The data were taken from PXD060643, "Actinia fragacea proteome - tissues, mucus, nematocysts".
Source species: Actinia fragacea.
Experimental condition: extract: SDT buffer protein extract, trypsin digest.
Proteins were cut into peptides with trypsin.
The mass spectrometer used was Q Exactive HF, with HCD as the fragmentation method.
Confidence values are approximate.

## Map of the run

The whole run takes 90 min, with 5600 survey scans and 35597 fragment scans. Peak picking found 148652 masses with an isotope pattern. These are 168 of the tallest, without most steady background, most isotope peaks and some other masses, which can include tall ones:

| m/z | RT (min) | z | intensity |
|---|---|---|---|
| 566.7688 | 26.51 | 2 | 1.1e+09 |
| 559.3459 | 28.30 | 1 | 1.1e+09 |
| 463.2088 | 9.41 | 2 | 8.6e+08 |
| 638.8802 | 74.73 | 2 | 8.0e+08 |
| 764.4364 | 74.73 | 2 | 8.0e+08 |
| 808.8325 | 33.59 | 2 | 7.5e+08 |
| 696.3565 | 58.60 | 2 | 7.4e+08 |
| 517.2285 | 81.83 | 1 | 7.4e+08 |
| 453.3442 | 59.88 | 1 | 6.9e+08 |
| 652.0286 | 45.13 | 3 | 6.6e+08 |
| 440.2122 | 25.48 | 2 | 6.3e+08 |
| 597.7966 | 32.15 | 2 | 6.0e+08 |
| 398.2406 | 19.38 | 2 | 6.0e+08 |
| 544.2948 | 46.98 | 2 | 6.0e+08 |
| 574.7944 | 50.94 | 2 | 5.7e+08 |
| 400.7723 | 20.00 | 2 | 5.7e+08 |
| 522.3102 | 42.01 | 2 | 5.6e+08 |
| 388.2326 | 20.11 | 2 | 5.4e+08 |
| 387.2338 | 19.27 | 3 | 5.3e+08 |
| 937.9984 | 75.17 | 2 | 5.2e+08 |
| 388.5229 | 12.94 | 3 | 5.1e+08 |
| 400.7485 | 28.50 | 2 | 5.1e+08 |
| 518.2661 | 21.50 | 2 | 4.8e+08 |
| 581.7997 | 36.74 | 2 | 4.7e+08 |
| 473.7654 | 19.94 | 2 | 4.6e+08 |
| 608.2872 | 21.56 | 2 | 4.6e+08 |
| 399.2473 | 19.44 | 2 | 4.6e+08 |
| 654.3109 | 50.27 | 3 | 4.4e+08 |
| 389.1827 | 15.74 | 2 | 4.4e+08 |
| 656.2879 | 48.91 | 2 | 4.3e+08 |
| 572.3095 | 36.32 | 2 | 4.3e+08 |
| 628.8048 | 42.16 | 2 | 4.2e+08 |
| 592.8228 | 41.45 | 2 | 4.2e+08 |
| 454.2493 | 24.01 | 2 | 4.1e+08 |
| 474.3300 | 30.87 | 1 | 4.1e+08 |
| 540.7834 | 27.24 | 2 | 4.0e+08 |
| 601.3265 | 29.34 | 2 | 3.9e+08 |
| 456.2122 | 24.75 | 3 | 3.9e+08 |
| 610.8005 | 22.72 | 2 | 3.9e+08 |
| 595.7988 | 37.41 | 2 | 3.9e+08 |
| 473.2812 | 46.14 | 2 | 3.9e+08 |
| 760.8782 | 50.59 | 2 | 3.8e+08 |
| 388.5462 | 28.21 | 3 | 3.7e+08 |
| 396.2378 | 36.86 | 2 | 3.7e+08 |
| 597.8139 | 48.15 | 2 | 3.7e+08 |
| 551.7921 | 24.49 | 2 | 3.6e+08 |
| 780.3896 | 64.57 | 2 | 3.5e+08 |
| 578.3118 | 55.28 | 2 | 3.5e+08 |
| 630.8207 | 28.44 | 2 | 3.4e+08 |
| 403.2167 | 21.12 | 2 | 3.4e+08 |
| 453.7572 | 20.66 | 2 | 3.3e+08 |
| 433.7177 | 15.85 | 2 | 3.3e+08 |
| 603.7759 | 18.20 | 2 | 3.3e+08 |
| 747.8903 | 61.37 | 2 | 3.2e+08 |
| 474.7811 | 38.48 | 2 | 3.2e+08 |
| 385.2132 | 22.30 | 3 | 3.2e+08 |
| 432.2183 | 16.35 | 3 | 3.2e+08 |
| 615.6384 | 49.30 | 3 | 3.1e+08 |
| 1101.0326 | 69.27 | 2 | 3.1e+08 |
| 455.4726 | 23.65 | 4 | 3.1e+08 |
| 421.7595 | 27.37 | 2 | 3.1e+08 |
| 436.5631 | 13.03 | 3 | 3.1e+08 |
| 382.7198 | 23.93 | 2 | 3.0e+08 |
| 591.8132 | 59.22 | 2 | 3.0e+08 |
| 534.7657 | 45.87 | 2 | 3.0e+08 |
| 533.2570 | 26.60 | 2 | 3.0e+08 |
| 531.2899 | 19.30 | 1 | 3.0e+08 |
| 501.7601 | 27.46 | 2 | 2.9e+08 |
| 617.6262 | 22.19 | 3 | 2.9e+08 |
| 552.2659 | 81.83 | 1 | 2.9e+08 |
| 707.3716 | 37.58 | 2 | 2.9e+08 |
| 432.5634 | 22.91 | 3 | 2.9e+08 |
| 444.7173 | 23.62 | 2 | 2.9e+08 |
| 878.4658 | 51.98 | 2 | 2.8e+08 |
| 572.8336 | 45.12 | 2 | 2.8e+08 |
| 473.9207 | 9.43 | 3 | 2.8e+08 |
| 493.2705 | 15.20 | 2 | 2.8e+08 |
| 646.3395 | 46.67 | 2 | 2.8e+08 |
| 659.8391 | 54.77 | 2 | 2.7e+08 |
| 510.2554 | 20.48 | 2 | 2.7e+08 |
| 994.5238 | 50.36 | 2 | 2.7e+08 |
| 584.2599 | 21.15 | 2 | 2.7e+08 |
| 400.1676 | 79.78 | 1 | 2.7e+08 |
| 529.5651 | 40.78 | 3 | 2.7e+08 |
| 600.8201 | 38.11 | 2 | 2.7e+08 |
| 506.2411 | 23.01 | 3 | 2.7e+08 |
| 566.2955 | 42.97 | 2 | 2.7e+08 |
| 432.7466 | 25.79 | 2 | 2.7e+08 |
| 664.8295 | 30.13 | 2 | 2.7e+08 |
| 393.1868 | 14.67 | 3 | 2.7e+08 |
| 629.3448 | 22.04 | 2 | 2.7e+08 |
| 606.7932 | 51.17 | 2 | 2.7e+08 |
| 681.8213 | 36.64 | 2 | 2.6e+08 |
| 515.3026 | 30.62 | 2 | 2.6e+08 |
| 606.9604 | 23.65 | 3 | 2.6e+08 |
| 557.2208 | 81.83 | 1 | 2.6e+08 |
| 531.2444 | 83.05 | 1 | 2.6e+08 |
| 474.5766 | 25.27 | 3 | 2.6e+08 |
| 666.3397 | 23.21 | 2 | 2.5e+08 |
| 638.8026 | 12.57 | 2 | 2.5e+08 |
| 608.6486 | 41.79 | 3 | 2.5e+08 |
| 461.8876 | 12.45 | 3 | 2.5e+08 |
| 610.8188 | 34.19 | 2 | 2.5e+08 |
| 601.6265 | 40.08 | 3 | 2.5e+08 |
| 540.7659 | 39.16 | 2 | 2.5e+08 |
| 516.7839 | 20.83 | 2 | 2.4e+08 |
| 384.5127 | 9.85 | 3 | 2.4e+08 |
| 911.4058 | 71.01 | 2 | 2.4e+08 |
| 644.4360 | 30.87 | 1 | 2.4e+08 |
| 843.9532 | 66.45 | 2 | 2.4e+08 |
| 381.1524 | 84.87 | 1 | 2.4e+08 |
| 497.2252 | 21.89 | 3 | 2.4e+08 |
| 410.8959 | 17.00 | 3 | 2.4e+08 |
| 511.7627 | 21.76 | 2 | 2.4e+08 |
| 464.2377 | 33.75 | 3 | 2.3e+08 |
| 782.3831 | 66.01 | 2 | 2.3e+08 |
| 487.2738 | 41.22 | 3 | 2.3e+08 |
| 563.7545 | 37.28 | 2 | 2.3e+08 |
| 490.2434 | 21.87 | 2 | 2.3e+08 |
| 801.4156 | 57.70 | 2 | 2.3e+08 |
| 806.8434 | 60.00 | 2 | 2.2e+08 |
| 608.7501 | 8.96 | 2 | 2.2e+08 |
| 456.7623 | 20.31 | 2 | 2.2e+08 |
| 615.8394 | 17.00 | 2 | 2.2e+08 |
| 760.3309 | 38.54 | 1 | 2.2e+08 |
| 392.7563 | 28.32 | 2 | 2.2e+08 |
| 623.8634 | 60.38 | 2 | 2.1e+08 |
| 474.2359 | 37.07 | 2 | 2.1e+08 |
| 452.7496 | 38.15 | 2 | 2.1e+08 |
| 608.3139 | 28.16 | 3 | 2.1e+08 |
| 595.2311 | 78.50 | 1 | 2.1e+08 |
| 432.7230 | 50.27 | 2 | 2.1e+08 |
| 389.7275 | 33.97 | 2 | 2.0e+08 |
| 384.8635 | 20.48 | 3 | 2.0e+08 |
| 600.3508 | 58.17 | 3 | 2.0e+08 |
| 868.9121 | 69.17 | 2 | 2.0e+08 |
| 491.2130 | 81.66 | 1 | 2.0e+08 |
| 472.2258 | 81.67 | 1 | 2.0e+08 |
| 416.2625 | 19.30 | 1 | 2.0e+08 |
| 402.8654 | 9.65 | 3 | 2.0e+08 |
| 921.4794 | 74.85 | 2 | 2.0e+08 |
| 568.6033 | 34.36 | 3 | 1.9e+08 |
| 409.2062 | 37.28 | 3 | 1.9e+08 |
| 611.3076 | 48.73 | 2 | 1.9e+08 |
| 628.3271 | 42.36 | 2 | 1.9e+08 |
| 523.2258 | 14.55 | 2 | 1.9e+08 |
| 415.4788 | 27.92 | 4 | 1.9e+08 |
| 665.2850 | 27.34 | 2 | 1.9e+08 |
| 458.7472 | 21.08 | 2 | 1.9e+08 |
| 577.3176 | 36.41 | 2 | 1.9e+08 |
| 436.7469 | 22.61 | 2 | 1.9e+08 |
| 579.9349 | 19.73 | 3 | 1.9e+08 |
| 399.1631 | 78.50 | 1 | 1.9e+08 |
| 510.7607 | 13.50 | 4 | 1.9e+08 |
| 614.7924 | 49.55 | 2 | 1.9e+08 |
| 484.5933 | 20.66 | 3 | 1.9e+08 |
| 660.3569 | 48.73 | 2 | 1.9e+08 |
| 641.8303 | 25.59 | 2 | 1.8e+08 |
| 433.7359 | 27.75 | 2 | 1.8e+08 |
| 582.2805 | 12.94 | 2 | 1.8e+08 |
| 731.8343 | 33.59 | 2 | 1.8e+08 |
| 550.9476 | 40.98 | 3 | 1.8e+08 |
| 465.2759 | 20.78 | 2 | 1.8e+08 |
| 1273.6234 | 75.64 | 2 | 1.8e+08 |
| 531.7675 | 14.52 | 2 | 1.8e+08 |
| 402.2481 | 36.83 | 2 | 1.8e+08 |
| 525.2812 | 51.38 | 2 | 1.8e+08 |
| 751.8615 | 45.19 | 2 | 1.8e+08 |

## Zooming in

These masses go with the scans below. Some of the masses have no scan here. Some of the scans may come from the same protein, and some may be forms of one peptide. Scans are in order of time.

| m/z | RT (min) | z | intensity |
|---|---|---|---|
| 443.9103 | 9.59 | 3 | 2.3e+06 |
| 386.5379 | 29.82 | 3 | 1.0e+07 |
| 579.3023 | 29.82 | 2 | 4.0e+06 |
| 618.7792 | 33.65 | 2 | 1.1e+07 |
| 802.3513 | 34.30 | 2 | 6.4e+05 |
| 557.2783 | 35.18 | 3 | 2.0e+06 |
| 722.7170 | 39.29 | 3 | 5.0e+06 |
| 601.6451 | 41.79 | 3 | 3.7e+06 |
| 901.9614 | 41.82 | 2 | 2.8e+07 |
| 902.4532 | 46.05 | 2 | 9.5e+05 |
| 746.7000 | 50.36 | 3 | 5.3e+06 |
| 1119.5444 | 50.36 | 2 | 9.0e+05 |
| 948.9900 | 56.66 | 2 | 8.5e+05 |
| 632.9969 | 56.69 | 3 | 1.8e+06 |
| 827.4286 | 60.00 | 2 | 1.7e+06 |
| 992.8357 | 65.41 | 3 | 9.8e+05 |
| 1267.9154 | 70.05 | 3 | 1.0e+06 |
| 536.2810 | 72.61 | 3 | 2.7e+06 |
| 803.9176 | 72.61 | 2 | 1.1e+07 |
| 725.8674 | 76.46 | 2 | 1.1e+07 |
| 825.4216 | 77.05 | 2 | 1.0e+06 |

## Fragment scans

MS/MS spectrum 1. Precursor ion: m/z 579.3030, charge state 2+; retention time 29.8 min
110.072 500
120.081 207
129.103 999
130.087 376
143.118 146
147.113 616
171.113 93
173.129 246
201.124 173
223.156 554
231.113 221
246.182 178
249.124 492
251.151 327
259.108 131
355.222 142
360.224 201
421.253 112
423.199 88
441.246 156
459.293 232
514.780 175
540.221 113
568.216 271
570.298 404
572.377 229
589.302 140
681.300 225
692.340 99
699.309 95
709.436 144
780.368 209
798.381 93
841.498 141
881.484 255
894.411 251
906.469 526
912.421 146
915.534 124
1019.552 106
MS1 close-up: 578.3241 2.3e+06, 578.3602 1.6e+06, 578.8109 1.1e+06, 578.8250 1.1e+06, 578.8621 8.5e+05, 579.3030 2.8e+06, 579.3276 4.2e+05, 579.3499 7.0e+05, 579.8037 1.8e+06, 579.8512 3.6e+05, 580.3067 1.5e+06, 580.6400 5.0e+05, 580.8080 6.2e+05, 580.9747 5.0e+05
Peak annotations:
110.072,Imm-H
120.081,Imm-F
129.103,y1-H2O
130.087,y1-NH3
147.113,y1
223.156,int HL-CO
246.182,y2
249.124,a2
251.151,int HL
259.108,b2-H2O
355.222,y6^2
360.224,y3
423.199,int GDHL
441.246,y8^2
459.293,y4
514.780,y9^2
568.216,b5-H2O
570.298,p-H2O^2
572.377,y5
681.300,b6-H2O
699.309,b6
709.436,y6
780.368,b7-H2O
798.381,b7
881.484,y8
894.411,b8-H2O
912.421,b8
Top hit: EFGDHLVNVK
Confidence: secure
Close rivals: n/a

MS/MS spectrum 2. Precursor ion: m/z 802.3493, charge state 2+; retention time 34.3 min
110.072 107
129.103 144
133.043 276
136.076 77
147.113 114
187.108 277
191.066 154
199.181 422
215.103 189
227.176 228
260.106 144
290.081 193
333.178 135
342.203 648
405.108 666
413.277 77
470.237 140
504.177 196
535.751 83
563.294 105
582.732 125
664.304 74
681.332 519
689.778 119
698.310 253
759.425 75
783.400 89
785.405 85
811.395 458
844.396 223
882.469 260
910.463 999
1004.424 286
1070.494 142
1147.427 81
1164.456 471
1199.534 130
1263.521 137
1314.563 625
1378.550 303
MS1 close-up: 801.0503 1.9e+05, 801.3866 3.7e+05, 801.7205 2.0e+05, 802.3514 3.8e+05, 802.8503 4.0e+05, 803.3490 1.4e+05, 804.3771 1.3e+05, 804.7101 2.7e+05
Peak annotations:
133.043,Imm-C(cam)
191.066,y2
342.203,int EIV
405.108,int C(+57.02)ED
504.177,int VC(+57.02)ED
535.751,b9^2
698.310,b6
783.400,a7
811.395,b7
882.469,a8
910.463,b8
1070.494,b9
1199.534,b10
1314.563,b11
Top hit: RPGEEEIVC(+57.02)EDVDG
Confidence: secure
Close rivals: n/a

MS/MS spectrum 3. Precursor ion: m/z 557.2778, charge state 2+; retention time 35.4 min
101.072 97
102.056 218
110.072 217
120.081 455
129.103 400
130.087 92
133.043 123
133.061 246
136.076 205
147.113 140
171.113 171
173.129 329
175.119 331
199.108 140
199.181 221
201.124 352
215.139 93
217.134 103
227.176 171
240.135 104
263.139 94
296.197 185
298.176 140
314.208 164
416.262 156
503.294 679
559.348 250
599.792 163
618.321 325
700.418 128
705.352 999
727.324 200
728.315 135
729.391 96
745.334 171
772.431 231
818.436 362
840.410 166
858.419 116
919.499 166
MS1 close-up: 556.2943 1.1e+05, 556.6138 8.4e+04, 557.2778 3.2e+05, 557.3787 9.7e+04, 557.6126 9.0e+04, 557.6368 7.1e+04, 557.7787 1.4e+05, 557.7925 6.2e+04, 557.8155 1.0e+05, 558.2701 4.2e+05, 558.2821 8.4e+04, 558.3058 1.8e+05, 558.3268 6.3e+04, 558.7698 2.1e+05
Peak annotations: no ion series assigned
Top hit: unassigned

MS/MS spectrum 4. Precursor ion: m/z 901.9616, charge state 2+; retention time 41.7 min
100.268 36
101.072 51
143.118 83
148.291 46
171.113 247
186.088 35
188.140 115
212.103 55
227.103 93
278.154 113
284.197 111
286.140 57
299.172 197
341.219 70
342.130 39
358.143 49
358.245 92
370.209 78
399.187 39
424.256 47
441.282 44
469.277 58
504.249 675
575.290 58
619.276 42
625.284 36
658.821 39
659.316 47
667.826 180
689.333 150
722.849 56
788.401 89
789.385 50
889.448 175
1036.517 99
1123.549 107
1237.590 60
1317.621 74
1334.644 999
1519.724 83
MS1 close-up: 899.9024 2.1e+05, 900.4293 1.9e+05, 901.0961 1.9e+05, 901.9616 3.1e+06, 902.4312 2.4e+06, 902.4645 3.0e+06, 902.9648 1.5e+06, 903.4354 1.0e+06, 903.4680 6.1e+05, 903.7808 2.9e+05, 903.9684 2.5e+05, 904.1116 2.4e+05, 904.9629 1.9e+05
Peak annotations:
101.072,Imm-Q
143.118,a2
171.113,b2
186.088,int GQ
212.103,int PN
284.197,b3
299.172,int LGQ
341.219,b4
441.282,a5
469.277,b5
504.249,y5
575.290,y6
658.821,y13-H2O^2
659.316,y13-NH3^2
667.826,y13^2
689.333,y7
722.849,y14-H2O^2
788.401,y8
889.448,y9
1036.517,y10
1123.549,y11
1237.590,y12
1317.621,y13-NH3
1334.644,y13
1519.724,y15
Top hit: AVLGQPNSFTVNASNAGR
Confidence: secure
Close rivals: n/a

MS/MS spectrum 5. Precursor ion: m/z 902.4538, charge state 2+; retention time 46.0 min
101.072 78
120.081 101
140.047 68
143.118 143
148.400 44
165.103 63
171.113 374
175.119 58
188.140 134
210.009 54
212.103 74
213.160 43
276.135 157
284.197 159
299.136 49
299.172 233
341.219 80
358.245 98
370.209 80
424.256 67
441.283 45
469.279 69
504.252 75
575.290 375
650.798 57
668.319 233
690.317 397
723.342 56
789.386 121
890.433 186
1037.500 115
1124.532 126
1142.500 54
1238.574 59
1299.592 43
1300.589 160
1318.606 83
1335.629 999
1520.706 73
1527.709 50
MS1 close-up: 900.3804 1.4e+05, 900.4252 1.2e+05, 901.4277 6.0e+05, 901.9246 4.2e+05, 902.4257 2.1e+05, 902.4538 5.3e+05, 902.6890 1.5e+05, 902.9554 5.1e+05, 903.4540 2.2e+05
Relative to scan 4, the neutral mass is about 0.98 Da heavier. Shared peaks include that scan's b2, b3, b4, b5, y5 and y6. Moved by the same mass: that scan's y7 to 690.317, y8 to 789.386, y9 to 890.433, y10 to 1037.500, y11 to 1124.532.
Peak annotations:
101.072,Imm-Q
120.081,Imm-F
143.118,a2
171.113,b2
175.119,y1
212.103,int PN
213.160,int VL
284.197,b3
299.136,int PNS
299.172,int LGQ
341.219,b4
441.283,a5
469.279,b5
504.252,y5
575.290,y6
668.319,y13^2
690.317,y7
723.342,y14-H2O^2
789.386,y8
890.433,y9
1037.500,y10
1124.532,y11
1238.574,y12
1318.606,y13-NH3
1335.629,y13
1520.706,y15
Top hit: AVLGQPNSFTVN(+0.98)ASNAGR
Confidence: secure
Close rivals: n/a

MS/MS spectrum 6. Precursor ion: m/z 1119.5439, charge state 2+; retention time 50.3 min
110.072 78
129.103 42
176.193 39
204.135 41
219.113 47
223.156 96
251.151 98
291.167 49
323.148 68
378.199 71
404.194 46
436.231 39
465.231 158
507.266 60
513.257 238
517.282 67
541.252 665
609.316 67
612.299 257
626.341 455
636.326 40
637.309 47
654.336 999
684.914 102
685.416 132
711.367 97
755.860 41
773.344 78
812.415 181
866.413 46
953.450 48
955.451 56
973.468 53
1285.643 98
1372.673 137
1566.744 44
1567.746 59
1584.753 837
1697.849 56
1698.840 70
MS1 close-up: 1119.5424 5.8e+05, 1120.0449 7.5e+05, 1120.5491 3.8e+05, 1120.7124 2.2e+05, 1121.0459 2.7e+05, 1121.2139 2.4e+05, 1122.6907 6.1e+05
Peak annotations:
110.072,Imm-H
129.103,y1-H2O
204.135,y2
219.113,b2
223.156,int HI-CO
251.151,int HI
291.167,y3
323.148,int GQH
378.199,y4
404.194,b4
436.231,int GQHI
465.231,y5
513.257,a5
541.252,b5
612.299,y6
626.341,a6
636.326,b6-H2O
637.309,b6-NH3
654.336,b6
711.367,y7
812.415,y8
866.413,b8
953.450,b9
973.468,y18-NH3^2
1285.643,y12
1372.673,y13
1566.744,y15-H2O
1567.746,y15-H2O 13C
1584.753,y15
1697.849,y16
1698.840,y16 13C
Top hit: FAGQHIPDSPYNVTVFSSSGK
Confidence: secure
Close rivals: n/a

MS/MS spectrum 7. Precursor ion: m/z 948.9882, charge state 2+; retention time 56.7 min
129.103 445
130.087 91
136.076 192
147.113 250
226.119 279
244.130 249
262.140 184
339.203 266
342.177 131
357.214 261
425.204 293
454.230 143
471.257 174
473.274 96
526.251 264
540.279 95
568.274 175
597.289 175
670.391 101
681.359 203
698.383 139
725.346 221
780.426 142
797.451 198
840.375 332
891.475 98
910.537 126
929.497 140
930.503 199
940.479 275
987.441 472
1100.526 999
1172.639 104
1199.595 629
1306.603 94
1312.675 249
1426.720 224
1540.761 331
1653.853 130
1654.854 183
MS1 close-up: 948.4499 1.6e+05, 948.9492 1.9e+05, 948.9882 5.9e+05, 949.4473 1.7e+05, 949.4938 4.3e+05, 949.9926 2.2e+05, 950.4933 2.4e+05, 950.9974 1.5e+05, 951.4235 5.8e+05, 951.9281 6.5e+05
Peak annotations:
129.103,y1-H2O
130.087,y1-NH3
136.076,Imm-Y
147.113,y1
226.119,b2-H2O
244.130,b2
262.140,y2
339.203,b3-H2O
342.177,int LNN
357.214,b3
425.204,y3
454.230,b4-NH3
471.257,b4
526.251,y4
568.274,b5-NH3
597.289,y5
670.391,a6
681.359,b6-NH3
698.383,b6
725.346,y6
780.426,b7-NH3
797.451,b7
840.375,y7
891.475,y15^2
910.537,b8
940.479,p-NH3^2
987.441,y8
1100.526,y9
1172.639,b10
1199.595,y10
1312.675,y11
1426.720,y12
1540.761,y13
1653.853,y14
1654.854,y14 13C
Top hit: DKLNNLVLFDQATYDK
Confidence: secure
Close rivals: n/a

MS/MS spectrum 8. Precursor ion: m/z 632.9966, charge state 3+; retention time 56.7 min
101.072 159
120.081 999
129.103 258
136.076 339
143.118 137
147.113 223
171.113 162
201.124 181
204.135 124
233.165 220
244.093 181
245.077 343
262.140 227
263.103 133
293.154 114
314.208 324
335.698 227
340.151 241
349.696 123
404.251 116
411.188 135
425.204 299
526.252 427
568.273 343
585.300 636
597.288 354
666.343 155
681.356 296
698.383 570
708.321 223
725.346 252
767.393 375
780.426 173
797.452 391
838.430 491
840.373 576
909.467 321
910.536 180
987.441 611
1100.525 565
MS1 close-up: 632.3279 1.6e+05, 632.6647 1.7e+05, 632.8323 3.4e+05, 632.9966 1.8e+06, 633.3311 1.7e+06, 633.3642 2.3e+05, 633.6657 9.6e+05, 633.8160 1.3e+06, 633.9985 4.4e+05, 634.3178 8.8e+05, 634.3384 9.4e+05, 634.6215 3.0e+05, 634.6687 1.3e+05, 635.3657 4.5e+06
Same neutral mass as scan 7, in a different charge state and at about the same time. The peaks in common include that scan's y2, y3, y4, y5, y6, y7, y8 and y9.
Peak annotations:
101.072,Imm-Q
120.081,Imm-F
129.103,y1-H2O
136.076,Imm-Y
147.113,y1
244.093,int DQ
262.140,y2
263.103,int FD
293.154,b5^2
349.696,b6^2
425.204,y3
526.252,y4
568.273,b5-NH3
585.300,b5
597.288,y5
681.356,b6-NH3
698.383,b6
708.321,y6-NH3
725.346,y6
780.426,b7-NH3
797.452,b7
840.373,y7
910.536,b8
987.441,y8
1100.525,y9
Top hit: DKLNNLVLFDQATYDK
Confidence: secure
Close rivals: n/a

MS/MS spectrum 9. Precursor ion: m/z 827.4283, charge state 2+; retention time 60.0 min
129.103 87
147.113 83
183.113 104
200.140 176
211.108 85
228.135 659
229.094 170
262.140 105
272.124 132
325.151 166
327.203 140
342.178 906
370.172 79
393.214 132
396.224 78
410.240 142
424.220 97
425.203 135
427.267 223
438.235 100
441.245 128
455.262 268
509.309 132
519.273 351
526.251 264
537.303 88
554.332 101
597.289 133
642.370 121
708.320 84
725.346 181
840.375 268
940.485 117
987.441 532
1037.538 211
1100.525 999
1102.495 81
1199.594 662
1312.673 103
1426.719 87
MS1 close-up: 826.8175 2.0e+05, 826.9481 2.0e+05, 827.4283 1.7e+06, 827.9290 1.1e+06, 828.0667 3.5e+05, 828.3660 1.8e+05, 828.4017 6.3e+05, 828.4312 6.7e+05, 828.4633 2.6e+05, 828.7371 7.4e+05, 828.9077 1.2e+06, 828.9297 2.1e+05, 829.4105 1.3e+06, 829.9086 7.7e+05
Against scan 7, the neutral mass is about 243.12 Da lighter. The peaks in common include that scan's y5, y6, y7, y8, y9, y10, y11 and y12. Moved by the same mass: scan 7's b4 to 228.135 (b2 here), b6 to 455.262 (b4 here), b7 to 554.332 (b5 here).
Peak annotations:
129.103,y1-H2O
147.113,y1
200.140,a2
211.108,b2-NH3
228.135,b2
229.094,int NN
262.140,y2
325.151,b3-NH3
327.203,int NLV
342.178,b3
425.203,y3
427.267,a4
438.235,b4-NH3
441.245,int NNLV
455.262,b4
526.251,y4
537.303,b5-NH3
554.332,b5
597.289,y5
708.320,y6-NH3
725.346,y6
840.375,y7
987.441,y8
1100.525,y9
1199.594,y10
1312.673,y11
1426.719,y12
Top hit: LNNLVLFDQATYDK
Confidence: secure
Close rivals: n/a

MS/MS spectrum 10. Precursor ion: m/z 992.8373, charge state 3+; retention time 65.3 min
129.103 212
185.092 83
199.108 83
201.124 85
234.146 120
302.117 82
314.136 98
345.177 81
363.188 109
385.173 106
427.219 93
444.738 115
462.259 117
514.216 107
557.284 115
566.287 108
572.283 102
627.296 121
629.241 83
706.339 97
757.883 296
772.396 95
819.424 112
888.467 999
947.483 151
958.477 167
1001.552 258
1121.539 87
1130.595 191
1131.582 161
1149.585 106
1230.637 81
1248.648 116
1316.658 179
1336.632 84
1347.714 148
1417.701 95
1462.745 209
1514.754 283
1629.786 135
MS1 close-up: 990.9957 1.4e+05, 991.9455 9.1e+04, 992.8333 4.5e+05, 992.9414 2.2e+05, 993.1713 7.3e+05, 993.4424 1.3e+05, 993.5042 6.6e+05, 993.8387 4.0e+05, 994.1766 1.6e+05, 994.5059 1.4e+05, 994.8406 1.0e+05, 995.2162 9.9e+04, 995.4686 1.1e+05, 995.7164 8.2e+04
Peak annotations:
129.103,y1-H2O
185.092,int PS
199.108,int PT
201.124,int TV
234.146,y2
314.136,int DPT
345.177,y3-H2O
363.188,y3
385.173,int PTGE
427.219,int ELPS
444.738,y8^2
462.259,y4
514.216,int PTGEE
557.284,y10-NH3^2
566.287,b10-H2O^2
627.296,int PTGEEL
706.339,b6
757.883,y14^2
819.424,b7
888.467,y8
947.483,b8
1001.552,y9
1130.595,y10
1149.585,b10
1230.637,b11-H2O
1248.648,b11
1316.658,y12
1347.714,b12
1417.701,y13
1462.745,b13
1514.754,y14
1629.786,y15
Top hit: GYKIEDLQTTVVDPTGEELPSEIVESK
Confidence: secure
Close rivals: n/a

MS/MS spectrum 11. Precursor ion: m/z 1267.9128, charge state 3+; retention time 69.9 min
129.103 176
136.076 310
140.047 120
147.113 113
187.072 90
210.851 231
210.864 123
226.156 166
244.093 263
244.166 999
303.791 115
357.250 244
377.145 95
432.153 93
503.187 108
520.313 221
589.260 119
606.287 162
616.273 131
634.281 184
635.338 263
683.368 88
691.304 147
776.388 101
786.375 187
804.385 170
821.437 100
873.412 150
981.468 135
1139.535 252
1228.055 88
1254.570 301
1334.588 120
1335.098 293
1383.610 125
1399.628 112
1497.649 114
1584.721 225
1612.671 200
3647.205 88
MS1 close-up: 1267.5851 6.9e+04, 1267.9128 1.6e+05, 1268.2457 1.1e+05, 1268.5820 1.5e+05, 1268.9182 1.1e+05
Peak annotations:
129.103,y1-H2O
136.076,Imm-Y
147.113,y1
187.072,b2
226.156,y2-H2O
244.093,b3
244.166,y2
357.250,y3
503.187,b6-H2O
520.313,y4
606.287,a7
616.273,b7-H2O
634.281,b7
635.338,y5
691.304,b8
786.375,b9-H2O
804.385,b9
821.437,y7
873.412,b10-H2O
981.468,y8
1139.535,y10
1254.570,y11
1335.098,y24^2
1383.610,y12
1399.628,y25^2
1497.649,y13
1584.721,y29^2
1612.671,y14
Top hit: DAGYGGLGLSIEGPSKAEIN(+0.98)C(+57.02)VDNEDGTC(+57.02)SVDYLPK
Confidence: favoured
Close rivals: n/a

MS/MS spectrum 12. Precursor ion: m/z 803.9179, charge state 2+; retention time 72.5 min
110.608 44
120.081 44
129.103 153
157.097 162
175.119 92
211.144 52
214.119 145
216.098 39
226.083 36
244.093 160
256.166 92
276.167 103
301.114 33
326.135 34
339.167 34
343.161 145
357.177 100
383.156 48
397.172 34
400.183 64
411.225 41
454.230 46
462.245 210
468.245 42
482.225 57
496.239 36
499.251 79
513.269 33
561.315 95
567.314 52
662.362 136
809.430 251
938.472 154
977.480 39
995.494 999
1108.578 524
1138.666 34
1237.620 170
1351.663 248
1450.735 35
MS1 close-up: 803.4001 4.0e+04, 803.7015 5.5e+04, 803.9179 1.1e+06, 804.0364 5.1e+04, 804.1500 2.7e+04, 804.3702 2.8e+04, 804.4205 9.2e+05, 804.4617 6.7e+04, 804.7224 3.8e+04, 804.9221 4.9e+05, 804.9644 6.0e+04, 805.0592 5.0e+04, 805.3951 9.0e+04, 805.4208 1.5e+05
Peak annotations:
120.081,Imm-F
129.103,a2
157.097,b2
175.119,y1
214.119,int VN
216.098,int NE-CO
226.083,int NE-H2O
244.093,int NE
256.166,b3
276.167,y2
339.167,int NEL-H2O
343.161,int VNE
357.177,int NEL
462.245,y3
482.225,b5-NH3
499.251,b5
561.315,y4
662.362,y5
809.430,y6
938.472,y7
977.480,y8-H2O
995.494,y8
1108.578,y9
1237.620,y10
1351.663,y11
1450.735,y12
Top hit: GVVNELGEFTVWTR
Confidence: secure
Close rivals: n/a

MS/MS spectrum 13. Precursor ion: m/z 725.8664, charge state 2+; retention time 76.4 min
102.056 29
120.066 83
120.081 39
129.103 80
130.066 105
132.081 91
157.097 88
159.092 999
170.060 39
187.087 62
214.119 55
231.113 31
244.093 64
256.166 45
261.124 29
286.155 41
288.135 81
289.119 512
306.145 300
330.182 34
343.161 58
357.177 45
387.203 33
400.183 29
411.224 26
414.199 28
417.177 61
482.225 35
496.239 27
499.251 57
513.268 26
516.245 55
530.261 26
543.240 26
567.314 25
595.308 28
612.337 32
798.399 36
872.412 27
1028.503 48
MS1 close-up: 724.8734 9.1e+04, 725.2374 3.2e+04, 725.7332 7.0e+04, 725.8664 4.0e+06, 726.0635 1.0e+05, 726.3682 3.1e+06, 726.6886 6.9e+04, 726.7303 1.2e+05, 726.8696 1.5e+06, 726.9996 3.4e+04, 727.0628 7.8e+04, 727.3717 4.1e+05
Against scan 12, this peptide measures about 156.10 Da lighter. Shared peaks include that scan's b2, b3 and b5. Moved by the same mass: that scan's y2 to 120.066 (y1 here), y3 to 306.145 (y2 here).
Peak annotations:
102.056,y1-H2O
120.066,y1
120.081,Imm-F
129.103,a2
157.097,b2
159.092,Imm-W
214.119,int VN
244.093,int NE
256.166,b3
286.155,int VW
288.135,y2-H2O
306.145,y2
343.161,int VNE
357.177,int NEL
387.203,y3-H2O
414.199,int NELG
482.225,b5-NH3
499.251,b5
595.308,b6-NH3
612.337,b6
798.399,b8
1028.503,b10-H2O
Top hit: GVVNELGEFTVWT
Confidence: secure
Close rivals: n/a

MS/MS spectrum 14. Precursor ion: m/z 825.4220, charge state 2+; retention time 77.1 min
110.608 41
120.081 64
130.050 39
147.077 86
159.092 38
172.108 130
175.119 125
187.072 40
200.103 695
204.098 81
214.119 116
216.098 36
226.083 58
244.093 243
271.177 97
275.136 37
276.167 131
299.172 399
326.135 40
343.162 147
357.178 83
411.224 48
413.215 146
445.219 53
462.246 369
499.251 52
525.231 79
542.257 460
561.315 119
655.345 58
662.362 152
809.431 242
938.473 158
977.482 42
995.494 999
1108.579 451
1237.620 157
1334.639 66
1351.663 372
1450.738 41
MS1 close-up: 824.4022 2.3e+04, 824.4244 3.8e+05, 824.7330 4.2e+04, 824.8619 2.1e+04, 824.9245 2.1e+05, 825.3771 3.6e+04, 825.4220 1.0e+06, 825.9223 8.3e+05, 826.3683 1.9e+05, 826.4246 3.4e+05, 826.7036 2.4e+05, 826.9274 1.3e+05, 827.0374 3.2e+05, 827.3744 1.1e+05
Against scan 12, this peptide measures about 43.01 Da heavier. The peaks in common include scan 12's y5, y6, y7, y8, y9, y10, y11 and y12. Moved by the same mass: scan 12's b2 to 200.103, b3 to 299.172, b5 to 542.257.
Peak annotations:
120.081,Imm-F
159.092,Imm-W
172.108,a2
175.119,y1
187.072,int GE
200.103,b2
214.119,int VN
216.098,int NE-CO
226.083,int NE-H2O
244.093,int NE
271.177,a3
276.167,y2
299.172,b3
343.162,int VNE
357.178,int NEL
413.215,b4
445.219,y3-NH3
462.246,y3
525.231,b5-NH3
542.257,b5
561.315,y4
655.345,b6
662.362,y5
809.431,y6
938.473,y7
977.482,y8-H2O
995.494,y8
1108.579,y9
1237.620,y10
1334.639,y11-NH3
1351.663,y11
1450.738,y12
Top hit: (+43.01)-GVVNELGEFTVWTR
Confidence: probable
Close rivals: n/a

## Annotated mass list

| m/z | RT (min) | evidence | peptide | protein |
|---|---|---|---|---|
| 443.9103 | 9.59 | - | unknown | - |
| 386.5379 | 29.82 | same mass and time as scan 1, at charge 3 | EFGDHLVNVK | Filamin-A-like (A0A6P8IWE9) |
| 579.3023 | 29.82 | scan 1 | EFGDHLVNVK | Filamin-A-like (A0A6P8IWE9) |
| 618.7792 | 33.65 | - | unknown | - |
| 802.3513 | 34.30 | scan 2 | RPGEEEIVC(+57.02)EDVDG | Filamin-A-like (A0A6P8IWE9) |
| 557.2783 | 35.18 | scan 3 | unknown | - |
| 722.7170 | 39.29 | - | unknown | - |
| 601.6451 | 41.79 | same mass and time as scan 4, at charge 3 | AVLGQPNSFTVNASNAGR | Filamin-A-like (A0A6P8IWE9) |
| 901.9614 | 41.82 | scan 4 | AVLGQPNSFTVNASNAGR | Filamin-A-like (A0A6P8IWE9) |
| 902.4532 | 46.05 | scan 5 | AVLGQPNSFTVN(+0.98)ASNAGR | Filamin-A-like (A0A6P8IWE9) |
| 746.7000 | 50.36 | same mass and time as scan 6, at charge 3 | FAGQHIPDSPYNVTVFSSSGK | Filamin-A-like (A0A6P8IWE9) |
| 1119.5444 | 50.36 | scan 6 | FAGQHIPDSPYNVTVFSSSGK | Filamin-A-like (A0A6P8IWE9) |
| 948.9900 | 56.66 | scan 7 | DKLNNLVLFDQATYDK | 40S ribosomal protein S25 (A0A6P8INN0) |
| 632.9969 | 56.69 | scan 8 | DKLNNLVLFDQATYDK | 40S ribosomal protein S25 (A0A6P8INN0) |
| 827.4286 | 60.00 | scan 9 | LNNLVLFDQATYDK | 40S ribosomal protein S25 (A0A6P8INN0) |
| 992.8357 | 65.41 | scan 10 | GYKIEDLQTTVVDPTGEELPSEIVESK | Filamin-A-like (A0A6P8IWE9) |
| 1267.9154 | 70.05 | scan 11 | DAGYGGLGLSIEGPSKAEIN(+0.98)C(+57.02)VDNEDGTC(+57.02)SVDYLPK (uncertain) | Filamin-A-like (A0A6P8IWE9), if the peptide is right |
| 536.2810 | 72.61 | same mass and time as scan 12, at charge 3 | GVVNELGEFTVWTR | Filamin-A-like (A0A6P8IWE9) |
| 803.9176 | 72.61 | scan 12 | GVVNELGEFTVWTR | Filamin-A-like (A0A6P8IWE9) |
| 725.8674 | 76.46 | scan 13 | GVVNELGEFTVWT | Filamin-A-like (A0A6P8IWE9) |
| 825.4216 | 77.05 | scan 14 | (+43.01)-GVVNELGEFTVWTR | Filamin-A-like (A0A6P8IWE9) |

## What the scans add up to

- Scans 1, 2, 4, 5, 6, 10, 12, 13 and 14: 7 peptides of Filamin-A-like (LOC116305872, A0A6P8IWE9, Actinia tenebrosa). These scans cover residues 2424-2437, 2472-2498, 2555-2568, 2701-2710, 2805-2825 and 2847-2864 of its 2923 residues. Scan 11 may belong here too.
- Scans 7, 8 and 9: 2 peptides of 40S ribosomal protein S25 (LOC116303144, A0A6P8INN0, Actinia tenebrosa). These scans cover residues 40-55 of its 118 residues.